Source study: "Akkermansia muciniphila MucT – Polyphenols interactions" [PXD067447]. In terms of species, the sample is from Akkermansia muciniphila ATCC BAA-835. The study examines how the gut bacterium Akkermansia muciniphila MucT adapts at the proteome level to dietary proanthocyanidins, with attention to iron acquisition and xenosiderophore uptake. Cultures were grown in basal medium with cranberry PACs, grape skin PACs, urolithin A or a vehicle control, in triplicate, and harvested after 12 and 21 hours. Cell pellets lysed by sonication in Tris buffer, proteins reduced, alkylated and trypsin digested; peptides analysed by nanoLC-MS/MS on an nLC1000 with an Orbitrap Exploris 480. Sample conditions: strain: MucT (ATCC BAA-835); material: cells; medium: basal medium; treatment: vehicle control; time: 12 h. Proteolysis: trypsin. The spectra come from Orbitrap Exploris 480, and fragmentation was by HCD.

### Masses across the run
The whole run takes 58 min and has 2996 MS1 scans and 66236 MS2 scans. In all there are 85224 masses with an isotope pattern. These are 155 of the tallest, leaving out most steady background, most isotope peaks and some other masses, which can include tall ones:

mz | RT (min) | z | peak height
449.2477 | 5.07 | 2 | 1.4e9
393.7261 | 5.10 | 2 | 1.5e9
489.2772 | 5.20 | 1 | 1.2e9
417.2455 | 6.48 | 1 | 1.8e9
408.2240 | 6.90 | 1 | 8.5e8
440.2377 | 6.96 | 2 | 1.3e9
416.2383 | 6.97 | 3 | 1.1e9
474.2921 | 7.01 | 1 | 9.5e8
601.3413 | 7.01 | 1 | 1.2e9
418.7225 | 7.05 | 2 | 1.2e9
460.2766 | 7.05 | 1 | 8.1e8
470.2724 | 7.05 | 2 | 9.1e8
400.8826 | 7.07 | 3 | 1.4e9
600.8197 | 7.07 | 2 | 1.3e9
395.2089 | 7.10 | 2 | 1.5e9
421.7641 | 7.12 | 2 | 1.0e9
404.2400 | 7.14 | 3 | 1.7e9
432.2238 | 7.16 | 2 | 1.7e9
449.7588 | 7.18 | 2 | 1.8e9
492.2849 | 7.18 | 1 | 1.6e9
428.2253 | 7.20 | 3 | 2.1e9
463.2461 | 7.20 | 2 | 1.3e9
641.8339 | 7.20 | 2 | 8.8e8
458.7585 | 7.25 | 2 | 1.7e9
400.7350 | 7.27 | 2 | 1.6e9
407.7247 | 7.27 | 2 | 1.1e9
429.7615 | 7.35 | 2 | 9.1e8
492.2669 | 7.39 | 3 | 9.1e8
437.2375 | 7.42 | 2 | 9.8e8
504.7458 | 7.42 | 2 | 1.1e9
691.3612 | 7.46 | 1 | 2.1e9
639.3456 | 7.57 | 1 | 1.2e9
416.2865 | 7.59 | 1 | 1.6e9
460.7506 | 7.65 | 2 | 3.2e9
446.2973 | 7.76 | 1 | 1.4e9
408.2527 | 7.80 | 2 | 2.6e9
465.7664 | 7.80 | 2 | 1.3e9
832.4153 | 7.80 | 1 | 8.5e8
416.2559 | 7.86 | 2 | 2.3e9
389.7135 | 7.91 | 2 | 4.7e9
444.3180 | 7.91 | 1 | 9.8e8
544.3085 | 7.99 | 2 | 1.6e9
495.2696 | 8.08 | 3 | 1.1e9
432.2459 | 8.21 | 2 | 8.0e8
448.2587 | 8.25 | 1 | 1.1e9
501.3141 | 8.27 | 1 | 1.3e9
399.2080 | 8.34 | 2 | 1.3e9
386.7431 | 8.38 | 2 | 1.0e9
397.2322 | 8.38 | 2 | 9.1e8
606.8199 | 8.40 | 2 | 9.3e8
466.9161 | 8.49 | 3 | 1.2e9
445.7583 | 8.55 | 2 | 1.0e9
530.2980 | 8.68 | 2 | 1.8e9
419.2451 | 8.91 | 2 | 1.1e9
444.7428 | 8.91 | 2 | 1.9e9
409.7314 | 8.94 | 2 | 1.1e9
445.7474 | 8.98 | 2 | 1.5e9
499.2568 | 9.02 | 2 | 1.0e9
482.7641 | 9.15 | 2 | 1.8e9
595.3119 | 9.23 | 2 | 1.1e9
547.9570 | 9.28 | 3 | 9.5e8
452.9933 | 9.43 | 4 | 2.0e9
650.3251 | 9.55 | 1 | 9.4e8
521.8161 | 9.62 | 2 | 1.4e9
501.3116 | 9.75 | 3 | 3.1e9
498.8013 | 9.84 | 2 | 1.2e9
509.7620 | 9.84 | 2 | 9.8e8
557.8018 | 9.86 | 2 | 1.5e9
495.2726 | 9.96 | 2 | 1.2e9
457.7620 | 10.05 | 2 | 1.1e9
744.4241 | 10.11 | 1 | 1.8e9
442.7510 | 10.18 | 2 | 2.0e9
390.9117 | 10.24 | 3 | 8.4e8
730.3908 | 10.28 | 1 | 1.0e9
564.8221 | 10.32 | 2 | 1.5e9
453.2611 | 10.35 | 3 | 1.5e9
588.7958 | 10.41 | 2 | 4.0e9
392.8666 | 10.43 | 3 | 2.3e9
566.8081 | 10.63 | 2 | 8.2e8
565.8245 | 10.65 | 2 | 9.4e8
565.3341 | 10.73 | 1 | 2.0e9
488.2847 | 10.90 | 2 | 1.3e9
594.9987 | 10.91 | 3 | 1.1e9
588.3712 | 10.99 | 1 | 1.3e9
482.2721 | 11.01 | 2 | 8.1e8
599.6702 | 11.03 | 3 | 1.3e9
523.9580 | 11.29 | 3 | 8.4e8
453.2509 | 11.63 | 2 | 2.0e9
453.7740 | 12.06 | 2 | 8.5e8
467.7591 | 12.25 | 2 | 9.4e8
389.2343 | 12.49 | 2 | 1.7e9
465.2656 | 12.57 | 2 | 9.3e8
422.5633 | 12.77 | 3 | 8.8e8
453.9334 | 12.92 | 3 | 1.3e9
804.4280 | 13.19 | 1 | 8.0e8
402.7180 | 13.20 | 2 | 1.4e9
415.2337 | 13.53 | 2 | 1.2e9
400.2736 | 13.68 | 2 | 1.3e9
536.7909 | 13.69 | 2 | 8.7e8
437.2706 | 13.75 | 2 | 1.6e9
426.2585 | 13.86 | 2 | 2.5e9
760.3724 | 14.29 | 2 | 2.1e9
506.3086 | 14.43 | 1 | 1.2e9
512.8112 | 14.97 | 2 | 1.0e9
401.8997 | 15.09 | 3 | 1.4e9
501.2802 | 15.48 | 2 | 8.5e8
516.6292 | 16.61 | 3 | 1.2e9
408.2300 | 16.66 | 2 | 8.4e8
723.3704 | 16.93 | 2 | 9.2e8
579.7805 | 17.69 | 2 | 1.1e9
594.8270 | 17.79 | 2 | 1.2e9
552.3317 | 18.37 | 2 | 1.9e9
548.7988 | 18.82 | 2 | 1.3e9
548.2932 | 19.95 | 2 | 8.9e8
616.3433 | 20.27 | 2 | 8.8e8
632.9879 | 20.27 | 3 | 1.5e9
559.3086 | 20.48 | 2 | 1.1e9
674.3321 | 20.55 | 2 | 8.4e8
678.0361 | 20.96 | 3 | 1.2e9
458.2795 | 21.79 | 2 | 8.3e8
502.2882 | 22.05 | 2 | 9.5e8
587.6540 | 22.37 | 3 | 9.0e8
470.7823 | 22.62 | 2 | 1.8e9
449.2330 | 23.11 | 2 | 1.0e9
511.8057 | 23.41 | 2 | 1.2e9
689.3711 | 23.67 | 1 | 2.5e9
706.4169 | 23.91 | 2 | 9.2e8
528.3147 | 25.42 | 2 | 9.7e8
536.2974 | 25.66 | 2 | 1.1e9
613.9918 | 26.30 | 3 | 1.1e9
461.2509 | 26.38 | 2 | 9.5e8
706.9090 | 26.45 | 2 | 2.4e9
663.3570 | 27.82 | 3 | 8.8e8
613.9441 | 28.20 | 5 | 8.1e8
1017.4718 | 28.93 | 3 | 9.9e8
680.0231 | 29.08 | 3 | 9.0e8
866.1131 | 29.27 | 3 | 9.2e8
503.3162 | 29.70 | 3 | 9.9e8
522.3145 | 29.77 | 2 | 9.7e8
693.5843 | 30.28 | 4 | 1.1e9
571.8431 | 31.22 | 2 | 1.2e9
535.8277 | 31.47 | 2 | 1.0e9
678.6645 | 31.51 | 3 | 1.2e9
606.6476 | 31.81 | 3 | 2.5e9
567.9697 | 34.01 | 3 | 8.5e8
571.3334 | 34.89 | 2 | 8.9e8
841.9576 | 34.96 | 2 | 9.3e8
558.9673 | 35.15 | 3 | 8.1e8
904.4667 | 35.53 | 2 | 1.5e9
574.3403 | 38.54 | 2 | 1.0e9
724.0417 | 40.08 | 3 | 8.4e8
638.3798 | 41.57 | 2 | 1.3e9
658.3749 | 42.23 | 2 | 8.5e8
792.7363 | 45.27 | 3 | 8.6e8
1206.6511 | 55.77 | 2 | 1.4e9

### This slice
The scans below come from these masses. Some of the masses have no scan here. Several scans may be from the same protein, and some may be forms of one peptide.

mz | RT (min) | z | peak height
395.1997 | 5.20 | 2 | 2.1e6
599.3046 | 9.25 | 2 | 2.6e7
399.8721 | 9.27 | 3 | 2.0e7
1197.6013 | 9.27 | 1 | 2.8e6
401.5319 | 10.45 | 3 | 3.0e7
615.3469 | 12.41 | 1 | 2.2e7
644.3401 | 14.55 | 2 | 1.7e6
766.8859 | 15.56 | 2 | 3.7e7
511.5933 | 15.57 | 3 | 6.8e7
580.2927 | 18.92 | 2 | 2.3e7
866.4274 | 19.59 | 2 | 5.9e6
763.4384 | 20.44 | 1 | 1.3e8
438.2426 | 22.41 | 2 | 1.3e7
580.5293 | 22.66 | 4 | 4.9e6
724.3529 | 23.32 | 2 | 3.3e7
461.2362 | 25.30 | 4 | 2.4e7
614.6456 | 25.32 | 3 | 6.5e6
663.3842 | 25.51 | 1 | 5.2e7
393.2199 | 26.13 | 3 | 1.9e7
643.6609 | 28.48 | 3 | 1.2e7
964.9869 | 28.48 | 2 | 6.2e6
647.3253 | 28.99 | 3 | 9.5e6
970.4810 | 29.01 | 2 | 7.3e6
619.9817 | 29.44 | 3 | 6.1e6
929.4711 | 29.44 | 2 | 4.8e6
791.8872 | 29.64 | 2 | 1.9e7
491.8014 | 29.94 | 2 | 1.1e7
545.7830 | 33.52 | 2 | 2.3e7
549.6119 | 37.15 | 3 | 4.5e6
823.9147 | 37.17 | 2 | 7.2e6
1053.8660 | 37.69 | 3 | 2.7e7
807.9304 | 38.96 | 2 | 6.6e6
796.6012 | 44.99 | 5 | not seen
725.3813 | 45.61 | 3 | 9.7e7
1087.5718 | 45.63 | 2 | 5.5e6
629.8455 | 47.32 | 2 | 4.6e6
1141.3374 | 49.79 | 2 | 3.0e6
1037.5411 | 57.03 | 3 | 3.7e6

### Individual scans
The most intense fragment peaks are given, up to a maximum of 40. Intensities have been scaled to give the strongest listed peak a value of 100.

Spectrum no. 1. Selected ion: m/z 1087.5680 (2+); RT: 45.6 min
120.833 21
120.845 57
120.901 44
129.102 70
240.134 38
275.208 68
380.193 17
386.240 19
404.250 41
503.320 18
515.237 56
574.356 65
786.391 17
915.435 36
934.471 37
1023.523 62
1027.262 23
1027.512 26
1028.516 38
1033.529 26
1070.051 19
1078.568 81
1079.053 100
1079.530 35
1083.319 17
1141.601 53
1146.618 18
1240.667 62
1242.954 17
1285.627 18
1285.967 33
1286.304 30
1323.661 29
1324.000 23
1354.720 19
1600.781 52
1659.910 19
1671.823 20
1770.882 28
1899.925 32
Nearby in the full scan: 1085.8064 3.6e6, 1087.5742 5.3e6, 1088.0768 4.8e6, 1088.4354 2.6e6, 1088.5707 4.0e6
ID: GRWDSIAELLVNMDAVEKK (99%)
Explained peaks: 129.102 (y1-H2O+), 275.208 (y2+), 386.240 (y3-H2O+), 404.250 (y3+), 503.320 (y4+), 515.237 (b4+), 574.356 (y5+), 786.391 (b7+), 915.435 (b8+), 934.471 (y8+), 1028.516 (b9+), 1033.529 (y9+), 1078.568 (precursor-H2O++), 1079.053 (precursor-NH3++), 1141.601 (b10+), 1146.618 (y10+), 1240.667 (b11+), 1354.720 (b12+), 1600.781 (b14+), 1659.910 (y15+), 1671.823 (b15+), 1770.882 (b16+), 1899.925 (b17+)

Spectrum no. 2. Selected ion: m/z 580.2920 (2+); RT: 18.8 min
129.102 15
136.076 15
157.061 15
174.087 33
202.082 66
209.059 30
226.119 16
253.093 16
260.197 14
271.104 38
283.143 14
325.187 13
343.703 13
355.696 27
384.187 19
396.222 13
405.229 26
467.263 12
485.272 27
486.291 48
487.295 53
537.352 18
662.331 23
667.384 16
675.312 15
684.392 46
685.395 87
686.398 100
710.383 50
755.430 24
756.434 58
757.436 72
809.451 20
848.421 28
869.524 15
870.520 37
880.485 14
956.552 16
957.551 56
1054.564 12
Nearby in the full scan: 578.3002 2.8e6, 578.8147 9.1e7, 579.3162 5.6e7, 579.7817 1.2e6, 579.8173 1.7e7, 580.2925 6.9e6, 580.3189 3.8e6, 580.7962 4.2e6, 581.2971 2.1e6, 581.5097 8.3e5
ID: NKELPQVAASC (99%)
Explained peaks: 209.059 (y2+), 226.119 (b2-NH3+), 325.187 (int PQV), 355.696 (b6++), 396.222 (b7-H2O++), 405.229 (b7++), 467.263 (b4-H2O+), 485.272 (b4+), 675.312 (y7+), 710.383 (b6+), 809.451 (b7+), 880.485 (b8+)

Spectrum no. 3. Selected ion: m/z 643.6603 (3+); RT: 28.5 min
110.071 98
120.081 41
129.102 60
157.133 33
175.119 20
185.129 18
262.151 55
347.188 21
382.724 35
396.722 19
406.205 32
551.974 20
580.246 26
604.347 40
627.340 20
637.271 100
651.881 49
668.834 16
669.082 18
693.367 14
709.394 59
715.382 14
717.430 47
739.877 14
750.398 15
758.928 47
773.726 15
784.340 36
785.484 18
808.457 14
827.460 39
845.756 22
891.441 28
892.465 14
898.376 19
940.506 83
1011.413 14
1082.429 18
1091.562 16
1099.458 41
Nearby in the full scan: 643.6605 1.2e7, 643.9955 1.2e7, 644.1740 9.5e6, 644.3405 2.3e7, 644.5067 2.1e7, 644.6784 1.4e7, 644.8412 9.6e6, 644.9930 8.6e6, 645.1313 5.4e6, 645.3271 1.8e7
ID: FKGASIILGGSNFGC(+71.04)GSSR (90%)
Explained peaks: 120.081 (imm. F), 175.119 (y1+), 262.151 (y2+), 406.205 (y4+), 580.246 (y5+), 604.347 (b6+), 637.271 (y6+), 717.430 (b7+), 784.340 (y7+), 898.376 (y8+), 1082.429 (y11-NH3+), 1099.458 (y11+)

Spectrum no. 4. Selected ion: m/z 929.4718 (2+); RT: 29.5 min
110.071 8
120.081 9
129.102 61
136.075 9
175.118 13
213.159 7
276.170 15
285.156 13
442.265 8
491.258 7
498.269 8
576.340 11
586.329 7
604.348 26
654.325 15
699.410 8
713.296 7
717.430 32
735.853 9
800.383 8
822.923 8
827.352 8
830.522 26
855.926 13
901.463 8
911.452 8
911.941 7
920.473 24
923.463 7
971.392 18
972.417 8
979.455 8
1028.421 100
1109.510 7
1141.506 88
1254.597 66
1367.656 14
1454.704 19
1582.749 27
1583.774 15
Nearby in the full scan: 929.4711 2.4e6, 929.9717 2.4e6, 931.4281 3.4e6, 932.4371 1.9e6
Against scan 3, the neutral mass is about 71.03 Da lighter. Shared peaks include scan 3's b6+, b7+ and y1+. Moved by the same mass: scan 3's y7+ to 713.296, y8+ to 827.352, y11+ to 1028.421.
ID: FKGASIILGGSNFGCGSSR (99%)
Explained peaks: 120.081 (imm. F), 175.118 (y1+), 276.170 (b2+), 491.258 (b5+), 586.329 (b6-H2O+), 604.348 (b6+), 699.410 (b7-H2O+), 713.296 (y7+), 717.430 (b7+), 827.352 (y8+), 830.522 (b8+), 855.926 (y18++), 920.473 (precursor-H2O++), 971.392 (y10+), 1028.421 (y11+), 1141.506 (y12+), 1254.597 (y13+), 1367.656 (y14+), 1454.704 (y15+), 1582.749 (y17+)

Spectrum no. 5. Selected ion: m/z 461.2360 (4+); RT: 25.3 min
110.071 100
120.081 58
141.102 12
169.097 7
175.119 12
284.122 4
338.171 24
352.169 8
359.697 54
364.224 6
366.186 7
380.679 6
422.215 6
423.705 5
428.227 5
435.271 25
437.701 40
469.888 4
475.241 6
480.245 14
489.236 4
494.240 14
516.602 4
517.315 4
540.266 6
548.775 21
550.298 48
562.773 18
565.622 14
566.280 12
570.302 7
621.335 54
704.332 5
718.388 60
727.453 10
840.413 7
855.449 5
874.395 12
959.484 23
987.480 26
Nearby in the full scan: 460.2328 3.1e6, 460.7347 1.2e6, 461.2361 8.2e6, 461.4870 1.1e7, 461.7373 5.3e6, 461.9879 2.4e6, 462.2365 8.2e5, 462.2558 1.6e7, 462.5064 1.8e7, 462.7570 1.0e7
ID: FFRDHGNIHPADFLR (99%)
Explained peaks: 110.071 (imm. H), 120.081 (imm. F), 141.102 (int PA-CO), 169.097 (int PA), 175.119 (y1+), 284.122 (int PAD), 352.169 (b5++), 359.697 (y6++), 380.679 (b6++), 422.215 (int HGNI), 428.227 (y7++), 435.271 (y3+), 437.701 (b7++), 469.888 (b12+++), 494.240 (b8++), 516.602 (y13+++), 550.298 (y4+), 562.773 (b9++), 565.622 (y14+++), 570.302 (y10++), 621.335 (y5+), 704.332 (b12++), 718.388 (y6+), 855.449 (y7+), 874.395 (b7+), 959.484 (a8+), 987.480 (b8+)

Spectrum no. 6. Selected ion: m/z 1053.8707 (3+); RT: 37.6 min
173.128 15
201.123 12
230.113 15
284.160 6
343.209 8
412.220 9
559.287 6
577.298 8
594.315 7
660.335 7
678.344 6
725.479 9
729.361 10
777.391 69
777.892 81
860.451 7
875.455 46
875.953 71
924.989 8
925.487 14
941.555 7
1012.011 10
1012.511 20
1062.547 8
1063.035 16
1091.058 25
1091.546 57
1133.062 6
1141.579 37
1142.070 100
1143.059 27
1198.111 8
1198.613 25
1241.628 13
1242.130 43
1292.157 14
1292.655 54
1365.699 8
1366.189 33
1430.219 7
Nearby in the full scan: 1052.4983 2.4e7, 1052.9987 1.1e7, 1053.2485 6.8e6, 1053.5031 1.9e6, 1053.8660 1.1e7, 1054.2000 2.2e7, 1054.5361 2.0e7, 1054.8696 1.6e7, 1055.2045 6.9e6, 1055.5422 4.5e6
ID: SLTQFTSITGTC(+71.04)VPVPGPDMDTDRIIPAR (90%)
Explained peaks: 173.128 (a2+), 201.123 (b2+), 284.160 (b3-H2O+), 343.209 (y3+), 412.220 (b4-H2O+), 559.287 (b5-H2O+), 577.298 (b5+), 594.315 (y10++), 660.335 (b6-H2O+), 678.344 (b6+), 725.479 (y6+), 777.391 (y14++), 777.892 (y14++ isotope), 860.451 (b8-H2O+), 875.455 (y16++), 875.953 (y16++ isotope), 924.989 (y17++), 925.487 (y17++ isotope), 941.555 (y8+), 1012.011 (y18++), 1012.511 (y18++ isotope), 1062.547 (y19++), 1091.058 (y20++), 1133.062 (y21-NH3++), 1141.579 (y21++), 1198.111 (y22++), 1241.628 (y23++), 1292.157 (y24++), 1365.699 (y25++)

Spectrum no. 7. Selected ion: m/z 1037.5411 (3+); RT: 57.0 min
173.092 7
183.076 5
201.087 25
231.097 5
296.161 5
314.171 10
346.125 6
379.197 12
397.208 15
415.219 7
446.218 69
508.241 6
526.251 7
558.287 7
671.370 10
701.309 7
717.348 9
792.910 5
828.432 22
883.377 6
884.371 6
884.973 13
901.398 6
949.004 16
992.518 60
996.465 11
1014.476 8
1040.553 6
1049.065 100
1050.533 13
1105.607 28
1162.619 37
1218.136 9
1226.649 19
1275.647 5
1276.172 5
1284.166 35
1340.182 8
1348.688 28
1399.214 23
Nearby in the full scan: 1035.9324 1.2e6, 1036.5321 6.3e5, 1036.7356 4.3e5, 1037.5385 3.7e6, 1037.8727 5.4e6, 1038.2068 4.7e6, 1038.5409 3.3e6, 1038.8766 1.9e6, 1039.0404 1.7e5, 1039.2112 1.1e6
ID: EALTEDQNILSQIAQDLIAIVDRDPACR (90%)
Explained peaks: 173.092 (a2+), 183.076 (b2-H2O+), 201.087 (b2+), 231.097 (int TE), 296.161 (b3-H2O+), 314.171 (b3+), 346.125 (int TED), 397.208 (b4-H2O+), 415.219 (b4+), 446.218 (y4+), 526.251 (b5-H2O+), 558.287 (y10++), 671.370 (y12++), 717.348 (y6+), 792.910 (y14++), 828.432 (y15++), 883.377 (b8-H2O+), 884.371 (b8-NH3+), 884.973 (y16++), 901.398 (b8+), 949.004 (y17++), 992.518 (y18++), 996.465 (b9-H2O+), 1014.476 (b9+), 1040.553 (y19-NH3++), 1049.065 (y19++), 1105.607 (y20++), 1162.619 (y21++), 1218.136 (y22-NH3++), 1226.649 (y22++), 1275.647 (y23-NH3++), 1284.166 (y23++), 1340.182 (y24-NH3++), 1348.688 (y24++), 1399.214 (y25++)

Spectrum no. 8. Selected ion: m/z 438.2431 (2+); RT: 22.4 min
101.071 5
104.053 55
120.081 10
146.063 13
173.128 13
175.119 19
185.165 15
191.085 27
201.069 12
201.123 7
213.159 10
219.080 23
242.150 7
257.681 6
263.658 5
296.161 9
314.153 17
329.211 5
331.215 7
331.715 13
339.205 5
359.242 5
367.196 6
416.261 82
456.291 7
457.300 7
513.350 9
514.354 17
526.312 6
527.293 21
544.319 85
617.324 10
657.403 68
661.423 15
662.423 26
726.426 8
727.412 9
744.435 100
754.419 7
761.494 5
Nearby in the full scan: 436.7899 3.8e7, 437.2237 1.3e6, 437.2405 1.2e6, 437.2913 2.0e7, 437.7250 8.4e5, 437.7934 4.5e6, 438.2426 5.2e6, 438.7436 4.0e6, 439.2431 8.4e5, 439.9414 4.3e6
ID: MSLQGALR (99%)
Explained peaks: 101.071 (imm. Q), 104.053 (imm. M), 173.128 (int SL-CO), 175.119 (y1+), 191.085 (a2+), 201.069 (b2-H2O+), 201.123 (int SL), 219.080 (b2+), 242.150 (int LQ), 314.153 (b3-H2O+), 359.242 (y3+), 416.261 (y4+), 527.293 (y5-NH3+), 544.319 (y5+), 657.403 (y6+), 726.426 (y7-H2O+), 727.412 (y7-NH3+), 744.435 (y7+)

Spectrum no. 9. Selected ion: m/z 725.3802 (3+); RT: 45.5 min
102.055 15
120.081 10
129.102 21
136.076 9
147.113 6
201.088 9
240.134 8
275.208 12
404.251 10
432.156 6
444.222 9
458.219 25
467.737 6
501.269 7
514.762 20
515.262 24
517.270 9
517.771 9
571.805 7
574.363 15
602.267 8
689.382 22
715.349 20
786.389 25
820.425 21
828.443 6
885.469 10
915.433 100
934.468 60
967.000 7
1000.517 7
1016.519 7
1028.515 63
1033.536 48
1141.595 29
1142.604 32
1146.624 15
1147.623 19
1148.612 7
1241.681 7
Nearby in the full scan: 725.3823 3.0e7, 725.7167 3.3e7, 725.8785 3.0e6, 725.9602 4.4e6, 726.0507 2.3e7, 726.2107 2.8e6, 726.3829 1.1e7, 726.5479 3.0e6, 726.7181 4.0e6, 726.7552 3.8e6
The same neutral mass as scan 1, in a different charge state and at about the same time. The peaks in common include scan 1's b8+, b9+, b10+, y2+, y3+, y8+, y9+ and y10+.
ID: GRWDSIAELLVNMDAVEKK (99%)
Explained peaks: 102.055 (imm. E), 129.102 (y1-H2O+), 147.113 (y1+), 201.088 (int AE), 275.208 (y2+), 404.251 (y3+), 432.156 (int NMDA), 458.219 (b8++), 467.737 (y8++), 514.762 (b9++), 515.262 (b9++ isotope), 517.270 (y9++), 517.771 (y9++ isotope), 602.267 (b5+), 689.382 (y6+), 715.349 (b6+), 786.389 (b7+), 820.425 (y7+), 915.433 (b8+), 934.468 (y8+), 1000.517 (a9+), 1028.515 (b9+), 1033.536 (y9+), 1141.595 (b10+), 1142.604 (b10+ isotope), 1146.624 (y10+), 1147.623 (y10+ isotope)

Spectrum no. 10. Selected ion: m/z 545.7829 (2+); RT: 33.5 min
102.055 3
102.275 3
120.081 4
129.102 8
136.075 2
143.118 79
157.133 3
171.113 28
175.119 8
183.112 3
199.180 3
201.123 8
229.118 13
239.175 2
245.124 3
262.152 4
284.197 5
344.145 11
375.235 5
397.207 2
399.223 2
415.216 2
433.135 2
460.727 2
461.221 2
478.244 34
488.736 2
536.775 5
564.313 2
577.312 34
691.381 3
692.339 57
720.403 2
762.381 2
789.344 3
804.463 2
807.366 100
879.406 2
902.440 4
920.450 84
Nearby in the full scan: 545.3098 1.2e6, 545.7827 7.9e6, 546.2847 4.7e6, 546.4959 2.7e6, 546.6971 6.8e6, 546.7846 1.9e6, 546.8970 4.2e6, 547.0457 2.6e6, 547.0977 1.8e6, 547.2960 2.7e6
ID: GILDDVCLSR (99%)
Explained peaks: 143.118 (a2+), 171.113 (b2+), 175.119 (y1+), 183.112 (int LS-H2O), 201.123 (int LS), 229.118 (int LD), 245.124 (y2-NH3+), 262.152 (y2+), 284.197 (b3+), 344.145 (int LDD), 375.235 (y3+), 399.223 (b4+), 433.135 (int DDVC), 460.727 (y8++), 461.221 (y4-NH3+), 478.244 (y4+), 536.775 (precursor-H2O++), 577.312 (y5+), 692.339 (y6+), 807.366 (y7+), 902.440 (y8-H2O+), 920.450 (y8+)

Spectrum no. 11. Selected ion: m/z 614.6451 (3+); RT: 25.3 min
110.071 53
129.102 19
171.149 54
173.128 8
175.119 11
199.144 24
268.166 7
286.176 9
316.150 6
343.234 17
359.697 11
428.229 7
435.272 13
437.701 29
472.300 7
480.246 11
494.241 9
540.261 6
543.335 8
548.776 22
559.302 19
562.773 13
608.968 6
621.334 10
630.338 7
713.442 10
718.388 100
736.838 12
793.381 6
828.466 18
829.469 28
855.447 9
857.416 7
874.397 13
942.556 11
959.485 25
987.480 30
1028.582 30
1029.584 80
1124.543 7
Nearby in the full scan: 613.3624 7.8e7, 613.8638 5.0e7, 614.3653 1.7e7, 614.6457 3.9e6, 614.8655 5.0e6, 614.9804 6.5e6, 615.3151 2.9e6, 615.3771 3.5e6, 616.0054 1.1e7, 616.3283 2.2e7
Same neutral mass as scan 5, in a different charge state and at about the same time. Shared peaks include that scan's b9++, y1+, y3+, y5+, y6+, y6++, y7+ and y7++.
ID: FFRDHGNIHPADFLR (90%)
Explained peaks: 110.071 (imm. H), 175.119 (y1+), 359.697 (y6++), 428.229 (y7++), 435.272 (y3+), 437.701 (b7++), 494.241 (b8++), 562.773 (b9++), 608.968 (precursor-NH3+++), 621.334 (y5+), 718.388 (y6+), 855.447 (y7+), 874.397 (b7+), 959.485 (a8+), 987.480 (b8+), 1124.543 (b9+)

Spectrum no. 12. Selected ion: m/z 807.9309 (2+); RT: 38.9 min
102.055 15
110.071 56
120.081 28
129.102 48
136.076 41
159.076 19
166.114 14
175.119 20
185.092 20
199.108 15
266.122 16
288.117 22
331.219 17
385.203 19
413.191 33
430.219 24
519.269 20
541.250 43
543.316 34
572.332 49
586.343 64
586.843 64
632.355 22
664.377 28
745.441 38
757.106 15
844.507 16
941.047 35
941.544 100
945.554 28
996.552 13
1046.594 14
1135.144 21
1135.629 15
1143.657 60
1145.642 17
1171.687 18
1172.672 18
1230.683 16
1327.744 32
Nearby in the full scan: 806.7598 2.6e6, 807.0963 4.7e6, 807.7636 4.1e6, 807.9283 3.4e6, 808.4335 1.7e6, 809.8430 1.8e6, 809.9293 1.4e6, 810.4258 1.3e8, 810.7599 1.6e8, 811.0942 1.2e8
ID: TGEPSPTTVLLMAAAR (99%)
Explained peaks: 102.055 (imm. E), 159.076 (b2+), 175.119 (y1+), 288.117 (b3+), 519.269 (y5+), 572.332 (y11++), 632.355 (y6+), 664.377 (y13++), 745.441 (y7+), 844.507 (y8+), 945.554 (y9+), 1046.594 (y10+), 1143.657 (y11+), 1230.683 (y12+), 1327.744 (y13+)

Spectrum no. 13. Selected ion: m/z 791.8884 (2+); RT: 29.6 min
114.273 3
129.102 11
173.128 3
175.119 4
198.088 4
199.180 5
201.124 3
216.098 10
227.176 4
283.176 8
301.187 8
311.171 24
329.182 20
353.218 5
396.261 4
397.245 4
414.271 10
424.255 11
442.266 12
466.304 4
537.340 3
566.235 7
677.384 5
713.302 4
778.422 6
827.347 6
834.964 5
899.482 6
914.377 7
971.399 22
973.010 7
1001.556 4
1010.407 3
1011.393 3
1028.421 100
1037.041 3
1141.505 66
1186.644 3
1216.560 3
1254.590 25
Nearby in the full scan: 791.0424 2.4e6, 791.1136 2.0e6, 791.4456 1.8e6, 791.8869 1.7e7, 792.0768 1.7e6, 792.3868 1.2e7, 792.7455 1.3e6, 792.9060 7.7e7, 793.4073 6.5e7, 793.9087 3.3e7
Compared with scan 4, the neutral mass is about 275.17 Da lighter. The peaks in common include scan 4's y1+, y7+, y8+, y10+, y11+, y12+ and y13+. Moved by the same mass: scan 4's b5+ to 216.098 (b3+ here), b6+ to 329.182 (b4+ here), b7+ to 442.266 (b5+ here).
ID: GASIILGGSNFGCGSSR (99%)
Explained peaks: 173.128 (int SI-CO), 175.119 (y1+), 198.088 (b3-H2O+), 199.180 (int II-CO), 201.124 (int SI), 216.098 (b3+), 227.176 (int II), 301.187 (a4+), 311.171 (b4-H2O+), 329.182 (b4+), 414.271 (a5+), 424.255 (b5-H2O+), 442.266 (b5+), 537.340 (b6-H2O+), 566.235 (y6+), 713.302 (y7+), 827.347 (y8+), 914.377 (y9+), 971.399 (y10+), 1010.407 (y11-H2O+), 1011.393 (y11-NH3+), 1028.421 (y11+), 1141.505 (y12+), 1254.590 (y13+)

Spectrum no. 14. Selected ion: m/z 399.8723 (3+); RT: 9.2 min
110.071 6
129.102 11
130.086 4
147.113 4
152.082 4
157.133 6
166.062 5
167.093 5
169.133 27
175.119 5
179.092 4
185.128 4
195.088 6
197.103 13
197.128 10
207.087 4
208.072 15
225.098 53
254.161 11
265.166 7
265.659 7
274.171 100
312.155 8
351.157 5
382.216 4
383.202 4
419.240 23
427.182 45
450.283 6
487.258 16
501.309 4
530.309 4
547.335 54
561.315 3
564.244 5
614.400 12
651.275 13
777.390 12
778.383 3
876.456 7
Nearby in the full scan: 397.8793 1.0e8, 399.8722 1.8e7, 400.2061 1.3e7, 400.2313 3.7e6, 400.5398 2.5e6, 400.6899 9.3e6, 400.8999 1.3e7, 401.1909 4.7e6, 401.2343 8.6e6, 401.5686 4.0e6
ID: SHPVDDPRFK (99%)
Explained peaks: 110.071 (imm. H), 129.102 (y1-H2O+), 130.086 (y1-NH3+), 147.113 (y1+), 169.133 (int PV-CO), 197.103 (a2+), 197.128 (int PV), 207.087 (b2-H2O+), 225.098 (b2+), 254.161 (int PR), 265.659 (y4-NH3++), 274.171 (y4++), 312.155 (int PVD), 427.182 (int PVDD), 450.283 (y3+), 487.258 (y8++), 530.309 (y4-NH3+), 547.335 (y4+), 651.275 (b6+), 777.390 (y6+), 876.456 (y7+)

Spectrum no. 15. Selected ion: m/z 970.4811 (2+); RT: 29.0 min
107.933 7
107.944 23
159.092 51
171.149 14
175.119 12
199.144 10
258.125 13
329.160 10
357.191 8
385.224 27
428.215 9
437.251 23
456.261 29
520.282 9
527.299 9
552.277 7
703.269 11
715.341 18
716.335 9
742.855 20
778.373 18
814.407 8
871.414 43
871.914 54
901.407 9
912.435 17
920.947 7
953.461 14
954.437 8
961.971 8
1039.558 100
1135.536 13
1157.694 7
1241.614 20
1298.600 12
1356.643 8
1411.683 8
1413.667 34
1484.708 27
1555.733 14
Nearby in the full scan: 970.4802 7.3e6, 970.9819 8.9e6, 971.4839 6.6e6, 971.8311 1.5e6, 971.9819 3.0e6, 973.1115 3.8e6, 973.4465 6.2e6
ID: VVWAAGDSDPKVYDYVR (99%)
Explained peaks: 159.092 (imm. W), 171.149 (a2+), 175.119 (y1+), 199.144 (b2+), 258.125 (int WA), 329.160 (int WAA), 357.191 (int VWA), 385.224 (b3+), 428.215 (int SDPK), 437.251 (y3+), 456.261 (b4+), 520.282 (y8++), 527.299 (b5+), 552.277 (y4+), 715.341 (y5+), 742.855 (y13++), 778.373 (y14++), 814.407 (y6+), 871.414 (y15++), 871.914 (y15++ isotope), 901.407 (b9+), 912.435 (y16-NH3++), 920.947 (y16++), 961.971 (precursor-NH3++), 1039.558 (y8+), 1241.614 (y10+), 1356.643 (y11+), 1413.667 (y12+), 1484.708 (y13+), 1555.733 (y14+)

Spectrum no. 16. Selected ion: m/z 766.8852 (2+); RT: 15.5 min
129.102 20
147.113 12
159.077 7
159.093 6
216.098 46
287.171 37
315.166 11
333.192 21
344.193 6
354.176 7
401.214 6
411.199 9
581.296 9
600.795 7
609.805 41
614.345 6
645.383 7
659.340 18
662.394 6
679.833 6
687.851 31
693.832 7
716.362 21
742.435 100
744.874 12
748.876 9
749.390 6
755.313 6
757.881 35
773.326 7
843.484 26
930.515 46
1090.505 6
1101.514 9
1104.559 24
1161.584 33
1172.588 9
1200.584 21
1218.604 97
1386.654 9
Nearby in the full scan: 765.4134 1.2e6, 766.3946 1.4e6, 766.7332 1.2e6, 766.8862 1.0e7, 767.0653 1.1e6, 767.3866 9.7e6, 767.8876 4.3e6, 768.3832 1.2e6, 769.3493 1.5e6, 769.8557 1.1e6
ID: ASGVM(+15.99)KEDIYLYK (85%)
Explained peaks: 129.102 (y1-H2O+), 147.113 (y1+), 159.077 (b2+), 216.098 (b3+), 287.171 (a4+), 315.166 (b4+), 600.795 (y9-H2O++), 609.805 (y9++), 659.340 (y10++), 687.851 (y11++), 693.832 (b12++), 757.881 (precursor-H2O++), 1200.584 (y9-H2O+), 1218.604 (y9+), 1386.654 (b12+)

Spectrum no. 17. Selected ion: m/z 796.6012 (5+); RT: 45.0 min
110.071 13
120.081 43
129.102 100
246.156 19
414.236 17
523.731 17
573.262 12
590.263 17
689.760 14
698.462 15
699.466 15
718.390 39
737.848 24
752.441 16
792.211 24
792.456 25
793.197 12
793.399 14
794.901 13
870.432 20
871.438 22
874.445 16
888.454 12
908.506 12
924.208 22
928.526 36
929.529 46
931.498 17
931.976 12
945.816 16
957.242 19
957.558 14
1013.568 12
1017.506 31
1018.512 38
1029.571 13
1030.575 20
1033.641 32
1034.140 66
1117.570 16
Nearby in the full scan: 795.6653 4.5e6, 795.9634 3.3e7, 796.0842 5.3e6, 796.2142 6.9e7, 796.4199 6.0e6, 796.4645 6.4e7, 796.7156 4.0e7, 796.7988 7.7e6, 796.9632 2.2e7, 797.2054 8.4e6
ID: HISDHPETEVTIDLLNMTASWKEGSFPIRMPAEAR (60%)
Explained peaks: 110.071 (imm. H), 120.081 (imm. F), 246.156 (y2+), 523.731 (b9++), 573.262 (b10++), 590.263 (b5+), 737.848 (b13++), 793.197 (precursor-NH3^5), 793.399 (precursor-NH3^5 isotope), 1017.506 (y18++)
Likely also present: DAKVDAAAGAFVPFKLVLPLKTPIPVNFNK, charge 4, m/z 795.96; its peaks: 414.236 (b4+), 718.390 (y6+), 870.432 (b10+), 928.526 (y8+), 1029.571 (y9+)

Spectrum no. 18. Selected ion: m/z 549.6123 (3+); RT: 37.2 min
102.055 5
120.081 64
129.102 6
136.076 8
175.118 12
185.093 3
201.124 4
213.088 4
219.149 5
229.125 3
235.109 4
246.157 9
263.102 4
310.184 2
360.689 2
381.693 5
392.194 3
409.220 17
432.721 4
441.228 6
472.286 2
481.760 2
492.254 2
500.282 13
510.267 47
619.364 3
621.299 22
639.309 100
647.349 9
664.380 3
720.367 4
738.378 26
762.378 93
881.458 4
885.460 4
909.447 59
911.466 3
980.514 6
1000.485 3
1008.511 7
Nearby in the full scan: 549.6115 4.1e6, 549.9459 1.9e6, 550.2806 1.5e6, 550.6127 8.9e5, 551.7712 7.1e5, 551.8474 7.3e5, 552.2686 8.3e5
ID: TRELFDFVETYAR (99%)
Explained peaks: 102.055 (imm. E), 120.081 (imm. F), 136.076 (imm. Y), 175.118 (y1+), 235.109 (int YA), 246.157 (y2+), 263.102 (int FD), 360.689 (y6-H2O++), 381.693 (b6++), 392.194 (y3-NH3+), 409.220 (y3+), 472.286 (a4+), 492.254 (y4-H2O+), 500.282 (b4+), 510.267 (y4+), 621.299 (y5-H2O+), 639.309 (y5+), 647.349 (b5+), 720.367 (y6-H2O+), 738.378 (y6+), 762.378 (b6+), 909.447 (b7+), 980.514 (a8+), 1008.511 (b8+)

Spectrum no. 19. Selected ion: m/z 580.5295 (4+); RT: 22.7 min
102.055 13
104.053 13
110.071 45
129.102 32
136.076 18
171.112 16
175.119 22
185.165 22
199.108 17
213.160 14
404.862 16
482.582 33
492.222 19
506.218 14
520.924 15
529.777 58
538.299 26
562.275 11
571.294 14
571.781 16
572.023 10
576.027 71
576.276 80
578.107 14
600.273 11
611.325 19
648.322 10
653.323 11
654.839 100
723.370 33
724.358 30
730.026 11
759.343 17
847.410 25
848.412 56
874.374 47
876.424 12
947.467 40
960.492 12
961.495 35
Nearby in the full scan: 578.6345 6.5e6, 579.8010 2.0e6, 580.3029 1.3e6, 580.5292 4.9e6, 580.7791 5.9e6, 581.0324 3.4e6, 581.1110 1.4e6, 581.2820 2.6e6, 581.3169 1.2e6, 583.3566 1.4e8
ID: MDRLNEDHSMRPIADSLYR (99%)
Explained peaks: 102.055 (imm. E), 104.053 (imm. M), 110.071 (imm. H), 136.076 (imm. Y), 175.119 (y1+), 482.582 (y12+++), 506.218 (b8++), 520.924 (y13+++), 538.299 (y4+), 576.027 (precursor-H2O++++), 576.276 (precursor-NH3++++), 611.325 (y10++), 653.323 (y5+), 654.839 (y11++), 723.370 (y12++), 724.358 (y6+), 730.026 (y18+++), 759.343 (b6+), 874.374 (b7+)

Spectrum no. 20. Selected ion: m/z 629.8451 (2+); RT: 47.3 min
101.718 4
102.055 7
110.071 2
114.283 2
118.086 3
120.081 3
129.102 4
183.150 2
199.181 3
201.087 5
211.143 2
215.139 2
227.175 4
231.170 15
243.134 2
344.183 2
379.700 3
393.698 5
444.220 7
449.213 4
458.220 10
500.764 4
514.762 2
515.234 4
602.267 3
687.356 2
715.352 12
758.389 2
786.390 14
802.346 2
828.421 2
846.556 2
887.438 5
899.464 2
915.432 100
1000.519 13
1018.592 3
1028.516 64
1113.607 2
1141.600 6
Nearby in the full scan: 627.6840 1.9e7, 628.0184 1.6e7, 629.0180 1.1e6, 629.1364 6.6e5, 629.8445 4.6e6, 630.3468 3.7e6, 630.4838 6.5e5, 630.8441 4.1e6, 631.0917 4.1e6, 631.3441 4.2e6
Against scan 9, this peptide measures about 915.44 Da lighter. Shared peaks include that scan's b5+, b6+, b7+, b8+, b8++, b9+, b9++ and b10+.
ID: GRWDSIAELLV (99%)
Explained peaks: 102.055 (imm. E), 118.086 (y1+), 199.181 (int LL-CO), 201.087 (int AE), 215.139 (int EL-CO), 227.175 (int LL), 231.170 (y2+), 243.134 (int EL), 393.698 (b7++), 449.213 (b8-H2O++), 458.220 (b8++), 514.762 (b9++), 515.234 (b4+), 602.267 (b5+), 687.356 (a6+), 715.352 (b6+), 758.389 (a7+), 786.390 (b7+), 887.438 (a8+), 915.432 (b8+), 1000.519 (a9+), 1028.516 (b9+), 1113.607 (a10+), 1141.600 (b10+)

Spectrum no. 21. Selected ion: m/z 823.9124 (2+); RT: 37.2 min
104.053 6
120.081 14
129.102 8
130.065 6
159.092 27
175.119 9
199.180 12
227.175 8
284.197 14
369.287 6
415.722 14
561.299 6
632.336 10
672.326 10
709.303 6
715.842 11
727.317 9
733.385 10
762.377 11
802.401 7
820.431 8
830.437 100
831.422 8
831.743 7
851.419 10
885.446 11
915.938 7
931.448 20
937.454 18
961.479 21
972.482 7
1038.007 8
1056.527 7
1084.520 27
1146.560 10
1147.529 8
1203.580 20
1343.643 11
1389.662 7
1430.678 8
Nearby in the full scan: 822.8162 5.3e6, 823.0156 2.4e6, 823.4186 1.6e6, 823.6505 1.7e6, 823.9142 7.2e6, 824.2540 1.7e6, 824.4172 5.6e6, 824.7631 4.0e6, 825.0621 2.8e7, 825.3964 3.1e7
ID: TRELFDFVETYAR (90%)
Explained peaks: 120.081 (imm. F), 175.119 (y1+), 762.377 (b6+), 885.446 (y7+), 1389.662 (y11+)

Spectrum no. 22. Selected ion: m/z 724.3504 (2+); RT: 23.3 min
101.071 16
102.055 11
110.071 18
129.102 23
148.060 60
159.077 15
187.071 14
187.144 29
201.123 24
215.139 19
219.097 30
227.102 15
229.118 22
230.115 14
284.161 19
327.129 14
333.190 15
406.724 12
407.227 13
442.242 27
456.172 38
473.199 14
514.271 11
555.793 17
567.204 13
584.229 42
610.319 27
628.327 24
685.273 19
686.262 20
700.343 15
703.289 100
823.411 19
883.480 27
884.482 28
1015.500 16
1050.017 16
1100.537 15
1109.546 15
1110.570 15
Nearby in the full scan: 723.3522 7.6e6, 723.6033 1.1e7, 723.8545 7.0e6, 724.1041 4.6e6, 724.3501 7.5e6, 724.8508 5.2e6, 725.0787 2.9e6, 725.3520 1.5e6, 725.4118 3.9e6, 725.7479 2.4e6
ID: TLSVSSAVPDNEQT (60%)
Explained peaks: 101.071 (imm. Q), 102.055 (y1-H2O+), 187.144 (a2+), 215.139 (b2+), 230.115 (y2-H2O+), 284.161 (b3-H2O+), 327.129 (int PDN), 456.172 (int PDNE), 473.199 (y4-H2O+), 584.229 (int PDNEQ), 628.327 (b7-H2O+), 685.273 (y6-H2O+), 686.262 (y6-NH3+), 703.289 (y6+)

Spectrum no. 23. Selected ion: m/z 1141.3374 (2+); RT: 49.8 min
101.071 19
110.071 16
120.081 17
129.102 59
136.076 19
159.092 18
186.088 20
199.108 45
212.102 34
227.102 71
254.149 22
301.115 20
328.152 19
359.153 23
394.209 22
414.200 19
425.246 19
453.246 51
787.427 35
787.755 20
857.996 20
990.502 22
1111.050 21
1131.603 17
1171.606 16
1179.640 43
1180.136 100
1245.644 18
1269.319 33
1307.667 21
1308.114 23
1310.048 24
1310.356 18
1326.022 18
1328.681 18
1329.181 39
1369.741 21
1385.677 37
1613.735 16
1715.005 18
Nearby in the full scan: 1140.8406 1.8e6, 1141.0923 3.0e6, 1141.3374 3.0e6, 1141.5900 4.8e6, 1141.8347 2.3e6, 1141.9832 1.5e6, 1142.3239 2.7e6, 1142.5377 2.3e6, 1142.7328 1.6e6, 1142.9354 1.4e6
ID: none found

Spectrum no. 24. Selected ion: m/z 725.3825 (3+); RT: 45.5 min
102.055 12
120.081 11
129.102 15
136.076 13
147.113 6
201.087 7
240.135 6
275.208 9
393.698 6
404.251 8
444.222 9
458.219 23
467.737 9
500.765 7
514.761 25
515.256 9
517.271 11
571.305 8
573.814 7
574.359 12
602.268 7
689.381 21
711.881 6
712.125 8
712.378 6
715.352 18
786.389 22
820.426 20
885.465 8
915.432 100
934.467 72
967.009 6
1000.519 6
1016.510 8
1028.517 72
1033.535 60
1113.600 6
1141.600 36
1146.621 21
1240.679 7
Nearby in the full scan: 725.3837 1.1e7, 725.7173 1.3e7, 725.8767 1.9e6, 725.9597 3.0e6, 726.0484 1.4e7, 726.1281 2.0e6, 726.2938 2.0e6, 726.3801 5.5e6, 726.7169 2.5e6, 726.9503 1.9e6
Same neutral mass as scan 1, in a different charge state and at about the same time. Recurring here: scan 1's b10+, b11+, y2+, y3+, y5+, y8+, y9+ and y10+.
ID: GRWDSIAELLVNMDAVEKK (99%)
Explained peaks: 102.055 (imm. E), 129.102 (y1-H2O+), 147.113 (y1+), 201.087 (int AE), 275.208 (y2+), 393.698 (b7++), 404.251 (y3+), 458.219 (b8++), 467.737 (y8++), 514.761 (b9++), 517.271 (y9++), 571.305 (b10++), 573.814 (y10++), 574.359 (y5+), 602.268 (b5+), 689.381 (y6+), 715.352 (b6+), 786.389 (b7+), 820.426 (y7+), 915.432 (b8+), 934.467 (y8+), 1000.519 (a9+), 1016.510 (y9-NH3+), 1028.517 (b9+), 1033.535 (y9+), 1113.600 (a10+), 1141.600 (b10+), 1146.621 (y10+), 1240.679 (b11+)

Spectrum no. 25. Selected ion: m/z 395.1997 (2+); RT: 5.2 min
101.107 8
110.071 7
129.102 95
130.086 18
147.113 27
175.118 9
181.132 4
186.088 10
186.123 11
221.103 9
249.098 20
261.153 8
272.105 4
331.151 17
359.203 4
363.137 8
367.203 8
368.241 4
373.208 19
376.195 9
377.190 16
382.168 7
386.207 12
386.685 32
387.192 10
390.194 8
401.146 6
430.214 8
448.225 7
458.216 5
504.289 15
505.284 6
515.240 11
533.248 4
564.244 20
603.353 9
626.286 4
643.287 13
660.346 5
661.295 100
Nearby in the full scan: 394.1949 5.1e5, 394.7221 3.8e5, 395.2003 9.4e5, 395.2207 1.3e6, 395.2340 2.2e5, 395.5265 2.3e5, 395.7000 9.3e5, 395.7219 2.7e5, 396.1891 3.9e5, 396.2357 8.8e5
ID: KPC(+71.04)EGGK (90%)
Explained peaks: 101.107 (a1+), 129.102 (y1-H2O+), 130.086 (y1-NH3+), 147.113 (y1+), 186.123 (y2-H2O+), 261.153 (y3+), 272.105 (int PC(+71.04)), 331.151 (y6++), 386.685 (precursor-NH3++), 390.194 (y4+), 401.146 (int PC(+71.04)E), 564.244 (y5+), 643.287 (b6+), 661.295 (y6+)

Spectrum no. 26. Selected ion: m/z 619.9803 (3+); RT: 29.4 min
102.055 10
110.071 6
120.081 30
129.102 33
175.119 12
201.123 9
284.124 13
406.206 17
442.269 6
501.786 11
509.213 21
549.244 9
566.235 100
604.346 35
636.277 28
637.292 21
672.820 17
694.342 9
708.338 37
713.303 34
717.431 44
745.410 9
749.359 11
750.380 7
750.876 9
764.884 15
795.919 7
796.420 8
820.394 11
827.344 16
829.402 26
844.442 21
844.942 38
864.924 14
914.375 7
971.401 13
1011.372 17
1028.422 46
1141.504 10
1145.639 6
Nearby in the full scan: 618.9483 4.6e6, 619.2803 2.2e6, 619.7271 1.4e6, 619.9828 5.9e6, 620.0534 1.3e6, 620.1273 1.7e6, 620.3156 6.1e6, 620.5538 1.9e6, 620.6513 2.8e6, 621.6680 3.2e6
Same neutral mass as scan 4, in a different charge state and at about the same time. Shared peaks include that scan's b6+, b7+, y1+, y7+, y8+, y10+, y11+ and y12+.
ID: FKGASIILGGSNFGCGSSR (99%)
Explained peaks: 120.081 (imm. F), 175.119 (y1+), 201.123 (int SI), 406.206 (y4+), 509.213 (y5+), 566.235 (y6+), 604.346 (b6+), 713.303 (y7+), 717.431 (b7+), 827.344 (y8+), 914.375 (y9+), 971.401 (y10+), 1028.422 (y11+), 1141.504 (y12+), 1145.639 (b12+)

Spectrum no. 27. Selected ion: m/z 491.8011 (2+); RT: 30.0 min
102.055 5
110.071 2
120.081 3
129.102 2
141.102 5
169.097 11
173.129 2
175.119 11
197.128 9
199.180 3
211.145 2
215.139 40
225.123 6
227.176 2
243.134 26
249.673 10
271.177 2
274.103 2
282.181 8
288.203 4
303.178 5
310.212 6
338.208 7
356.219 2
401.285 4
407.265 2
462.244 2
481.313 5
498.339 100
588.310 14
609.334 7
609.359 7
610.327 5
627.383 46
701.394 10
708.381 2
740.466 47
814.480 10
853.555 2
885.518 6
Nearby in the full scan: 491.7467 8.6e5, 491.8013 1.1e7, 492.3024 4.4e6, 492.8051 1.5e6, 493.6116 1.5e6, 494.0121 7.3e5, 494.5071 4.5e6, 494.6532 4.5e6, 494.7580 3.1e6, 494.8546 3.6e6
ID: ELIEPLIR (99%)
Explained peaks: 102.055 (a1+), 175.119 (y1+), 199.180 (int LI-CO), 211.145 (int PL), 215.139 (a2+), 225.123 (b2-H2O+), 227.176 (int LI), 243.134 (b2+), 249.673 (y4++), 271.177 (y2-NH3+), 288.203 (y2+), 338.208 (b3-H2O+), 356.219 (b3+), 401.285 (y3+), 481.313 (y4-NH3+), 498.339 (y4+), 627.383 (y5+), 740.466 (y6+), 853.555 (y7+)

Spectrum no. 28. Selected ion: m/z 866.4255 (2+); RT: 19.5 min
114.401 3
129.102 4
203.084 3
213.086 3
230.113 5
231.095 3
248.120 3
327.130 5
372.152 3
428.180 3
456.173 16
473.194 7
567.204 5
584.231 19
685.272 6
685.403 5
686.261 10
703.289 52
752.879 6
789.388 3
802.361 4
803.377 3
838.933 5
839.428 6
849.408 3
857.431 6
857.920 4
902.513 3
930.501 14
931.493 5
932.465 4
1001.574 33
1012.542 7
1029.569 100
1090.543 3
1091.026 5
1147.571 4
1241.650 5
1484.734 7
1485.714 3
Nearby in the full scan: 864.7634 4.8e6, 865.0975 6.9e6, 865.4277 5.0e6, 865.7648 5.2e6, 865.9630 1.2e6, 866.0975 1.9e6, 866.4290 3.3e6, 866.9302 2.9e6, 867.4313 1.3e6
ID: QRTLSVSSAVPDNEQT (90%)
Explained peaks: 213.086 (int PD), 230.113 (y2-H2O+), 231.095 (y2-NH3+), 327.130 (int PDN), 372.152 (int NEQ), 456.173 (int PDNE), 473.194 (y4-H2O+), 584.231 (int PDNEQ), 685.403 (b6+), 686.261 (y6-NH3+), 703.289 (y6+), 802.361 (y7+), 857.431 (precursor-H2O++), 857.920 (precursor-NH3++), 930.501 (b9+), 1001.574 (a10+), 1012.542 (b10-NH3+), 1029.569 (b10+), 1241.650 (b12+), 1484.734 (b14+)

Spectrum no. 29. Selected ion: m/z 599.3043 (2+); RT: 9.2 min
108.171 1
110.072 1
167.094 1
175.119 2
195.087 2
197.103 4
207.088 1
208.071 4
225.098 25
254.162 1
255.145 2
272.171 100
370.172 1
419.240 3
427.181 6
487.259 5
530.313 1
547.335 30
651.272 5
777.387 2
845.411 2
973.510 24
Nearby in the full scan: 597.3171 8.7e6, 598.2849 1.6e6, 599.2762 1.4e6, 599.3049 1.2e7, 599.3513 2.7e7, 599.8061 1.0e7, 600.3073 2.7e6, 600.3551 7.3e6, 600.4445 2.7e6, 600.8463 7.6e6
The same neutral mass as scan 14, in a different charge state and at about the same time. Recurring here: that scan's b2+, b6+, y4+, y6+ and y8++.
ID: SHPVDDPRFK (90%)
Explained peaks: 110.072 (imm. H), 197.103 (a2+), 207.088 (b2-H2O+), 225.098 (b2+), 254.162 (int PR), 427.181 (int PVDD), 487.259 (y8++), 530.313 (y4-NH3+), 547.335 (y4+), 651.272 (b6+), 777.387 (y6+), 973.510 (y8+)

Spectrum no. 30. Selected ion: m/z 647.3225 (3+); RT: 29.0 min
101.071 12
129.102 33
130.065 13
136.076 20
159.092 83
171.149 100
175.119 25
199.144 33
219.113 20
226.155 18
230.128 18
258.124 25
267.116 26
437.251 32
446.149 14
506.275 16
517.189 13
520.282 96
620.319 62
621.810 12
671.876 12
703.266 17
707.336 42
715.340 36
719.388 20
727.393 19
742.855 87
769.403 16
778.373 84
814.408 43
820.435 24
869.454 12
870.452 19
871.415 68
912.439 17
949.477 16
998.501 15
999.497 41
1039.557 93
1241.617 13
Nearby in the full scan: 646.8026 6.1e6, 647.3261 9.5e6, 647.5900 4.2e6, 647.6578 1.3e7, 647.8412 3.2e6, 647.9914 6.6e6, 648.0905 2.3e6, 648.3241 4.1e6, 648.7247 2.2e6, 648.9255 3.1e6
The same neutral mass as scan 15, in a different charge state and at about the same time. Recurring here: that scan's y5+, y6+, y8+, y8++, y10+, y13++, y14++ and y15++.
ID: VVWAAGDSDPKVYDYVR (99%)
Explained peaks: 136.076 (imm. Y), 159.092 (imm. W), 171.149 (a2+), 175.119 (y1+), 199.144 (b2+), 226.155 (int PK), 230.128 (int WA-CO), 258.124 (int WA), 437.251 (y3+), 520.282 (y8++), 707.336 (y12++), 715.340 (y5+), 742.855 (y13++), 778.373 (y14++), 814.408 (y6+), 871.415 (y15++), 912.439 (y16-NH3++), 1039.557 (y8+), 1241.617 (y10+)

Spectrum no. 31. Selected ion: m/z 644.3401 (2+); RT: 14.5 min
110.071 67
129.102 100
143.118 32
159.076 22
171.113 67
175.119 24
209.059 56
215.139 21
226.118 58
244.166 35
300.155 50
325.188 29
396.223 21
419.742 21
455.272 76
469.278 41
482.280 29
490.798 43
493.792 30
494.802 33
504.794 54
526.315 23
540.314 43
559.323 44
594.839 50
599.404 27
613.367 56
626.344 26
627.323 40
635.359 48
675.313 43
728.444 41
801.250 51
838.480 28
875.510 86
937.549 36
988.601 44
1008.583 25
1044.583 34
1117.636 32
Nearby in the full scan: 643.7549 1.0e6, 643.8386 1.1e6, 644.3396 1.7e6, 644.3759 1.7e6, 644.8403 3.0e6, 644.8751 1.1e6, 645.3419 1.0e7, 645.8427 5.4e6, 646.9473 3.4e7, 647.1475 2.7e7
Compared with scan 2, the neutral mass is about 128.10 Da heavier. The peaks in common include that scan's y2+ and y7+. Moved by the same mass, divided by the ion's charge: scan 2's b4+ to 613.367 (b5+ here), b6+ to 838.480 (b7+ here), b6++ to 419.742 (b7++ here), b7+ to 937.549 (b8+ here), b7++ to 469.278 (b8++ here).
ID: KNKELPQVAASC (90%)
Explained peaks: 209.059 (y2+), 226.118 (b2-NH3+), 325.188 (int PQV), 396.223 (int PQVA), 419.742 (b7++), 469.278 (b8++), 504.794 (b9++), 540.314 (b10++), 613.367 (b5+), 675.313 (y7+), 838.480 (b7+), 937.549 (b8+), 1008.583 (b9+)

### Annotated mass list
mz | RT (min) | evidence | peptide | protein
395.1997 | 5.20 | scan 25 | KPC(+71.04)EGGK | Protein serine/threonine phosphatase (B2UQ96)
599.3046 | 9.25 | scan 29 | SHPVDDPRFK | 3-isopropylmalate dehydratase (B2UPW9)
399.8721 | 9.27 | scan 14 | SHPVDDPRFK | 3-isopropylmalate dehydratase (B2UPW9)
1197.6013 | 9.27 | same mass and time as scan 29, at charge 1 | SHPVDDPRFK | 3-isopropylmalate dehydratase (B2UPW9)
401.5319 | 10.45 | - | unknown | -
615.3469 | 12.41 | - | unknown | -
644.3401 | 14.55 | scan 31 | KNKELPQVAASC | 3-isopropylmalate dehydratase (B2UPW9)
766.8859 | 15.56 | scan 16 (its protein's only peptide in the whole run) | ASGVM(+15.99)KEDIYLYK | Uncharacterized protein (A0A2N8HF04) (rests on one peptide)
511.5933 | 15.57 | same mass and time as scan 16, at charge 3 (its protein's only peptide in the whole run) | ASGVM(+15.99)KEDIYLYK | Uncharacterized protein (A0A2N8HF04) (rests on one peptide)
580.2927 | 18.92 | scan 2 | NKELPQVAASC | 3-isopropylmalate dehydratase (B2UPW9)
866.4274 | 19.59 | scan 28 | QRTLSVSSAVPDNEQT | DUF5069 domain-containing protein (B2UNX2)
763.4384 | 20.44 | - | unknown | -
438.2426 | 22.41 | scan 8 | MSLQGALR | Protein serine/threonine phosphatase (B2UQ96)
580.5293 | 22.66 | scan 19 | MDRLNEDHSMRPIADSLYR | Protein serine/threonine phosphatase (B2UQ96)
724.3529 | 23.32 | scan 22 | TLSVSSAVPDNEQT (uncertain) | DUF5069 domain-containing protein (B2UNX2), if the peptide is right
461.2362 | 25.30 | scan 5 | FFRDHGNIHPADFLR | DUF5069 domain-containing protein (B2UNX2)
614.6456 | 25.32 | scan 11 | FFRDHGNIHPADFLR | DUF5069 domain-containing protein (B2UNX2)
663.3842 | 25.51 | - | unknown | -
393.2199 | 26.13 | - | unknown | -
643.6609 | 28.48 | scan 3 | FKGASIILGGSNFGC(+71.04)GSSR | 3-isopropylmalate dehydratase (B2UPW9)
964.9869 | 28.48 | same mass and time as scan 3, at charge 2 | FKGASIILGGSNFGC(+71.04)GSSR | 3-isopropylmalate dehydratase (B2UPW9)
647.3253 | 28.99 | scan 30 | VVWAAGDSDPKVYDYVR | DUF5069 domain-containing protein (B2UNX2)
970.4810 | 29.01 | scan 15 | VVWAAGDSDPKVYDYVR | DUF5069 domain-containing protein (B2UNX2)
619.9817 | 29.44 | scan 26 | FKGASIILGGSNFGCGSSR | 3-isopropylmalate dehydratase (B2UPW9)
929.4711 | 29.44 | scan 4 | FKGASIILGGSNFGCGSSR | 3-isopropylmalate dehydratase (B2UPW9)
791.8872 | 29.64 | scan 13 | GASIILGGSNFGCGSSR | 3-isopropylmalate dehydratase (B2UPW9)
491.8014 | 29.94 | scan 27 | ELIEPLIR | Serine acetyltransferase (B2UNZ5)
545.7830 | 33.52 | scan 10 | GILDDVCLSR | Serine acetyltransferase (B2UNZ5)
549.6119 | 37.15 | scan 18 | TRELFDFVETYAR | DUF5069 domain-containing protein (B2UNX2)
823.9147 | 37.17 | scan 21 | TRELFDFVETYAR | DUF5069 domain-containing protein (B2UNX2)
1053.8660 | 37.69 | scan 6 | SLTQFTSITGTC(+71.04)VPVPGPDMDTDRIIPAR | 3-isopropylmalate dehydratase (B2UPW9)
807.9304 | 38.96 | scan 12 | TGEPSPTTVLLMAAAR | DUF5069 domain-containing protein (B2UNX2)
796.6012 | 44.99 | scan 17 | HISDHPETEVTIDLLNMTASWKEGSFPIRMPAEAR (uncertain) | 3-isopropylmalate dehydratase (B2UPW9), if the peptide is right
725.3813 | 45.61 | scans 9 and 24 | GRWDSIAELLVNMDAVEKK | 3-isopropylmalate dehydratase (B2UPW9)
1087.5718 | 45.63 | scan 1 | GRWDSIAELLVNMDAVEKK | 3-isopropylmalate dehydratase (B2UPW9)
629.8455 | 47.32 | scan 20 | GRWDSIAELLV | 3-isopropylmalate dehydratase (B2UPW9)
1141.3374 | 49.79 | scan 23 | unknown | -
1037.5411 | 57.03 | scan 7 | EALTEDQNILSQIAQDLIAIVDRDPACR | Serine acetyltransferase (B2UNZ5)

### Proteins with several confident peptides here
- Scans 1, 2, 3, 4, 6, 9, 13, 14, 20, 24, 26, 29 and 31: 8 peptides of 3-isopropylmalate dehydratase (Amuc_0667, B2UPW9). These scans cover residues 2-30, 58-84 and 173-202 of its 202 residues. Scan 17 may belong here too.
- Scans 5, 11, 12, 15, 18, 21, 28 and 30: 5 peptides of DUF5069 domain-containing protein (Amuc_0504, B2UNX2). These scans cover residues 47-75 and 140-187 of its 187 residues. Scan 22 may belong here too.
- Scans 7, 10 and 27: 3 peptides of Serine acetyltransferase (Amuc_0527, B2UNZ5). These scans cover residues 55-64 and 87-122 of its 288 residues.
- Scans 8, 19 and 25: 3 peptides of Protein serine/threonine phosphatase (Amuc_0797, B2UQ96). These scans cover residues 133-151, 155-162 and 255-261 of its 261 residues.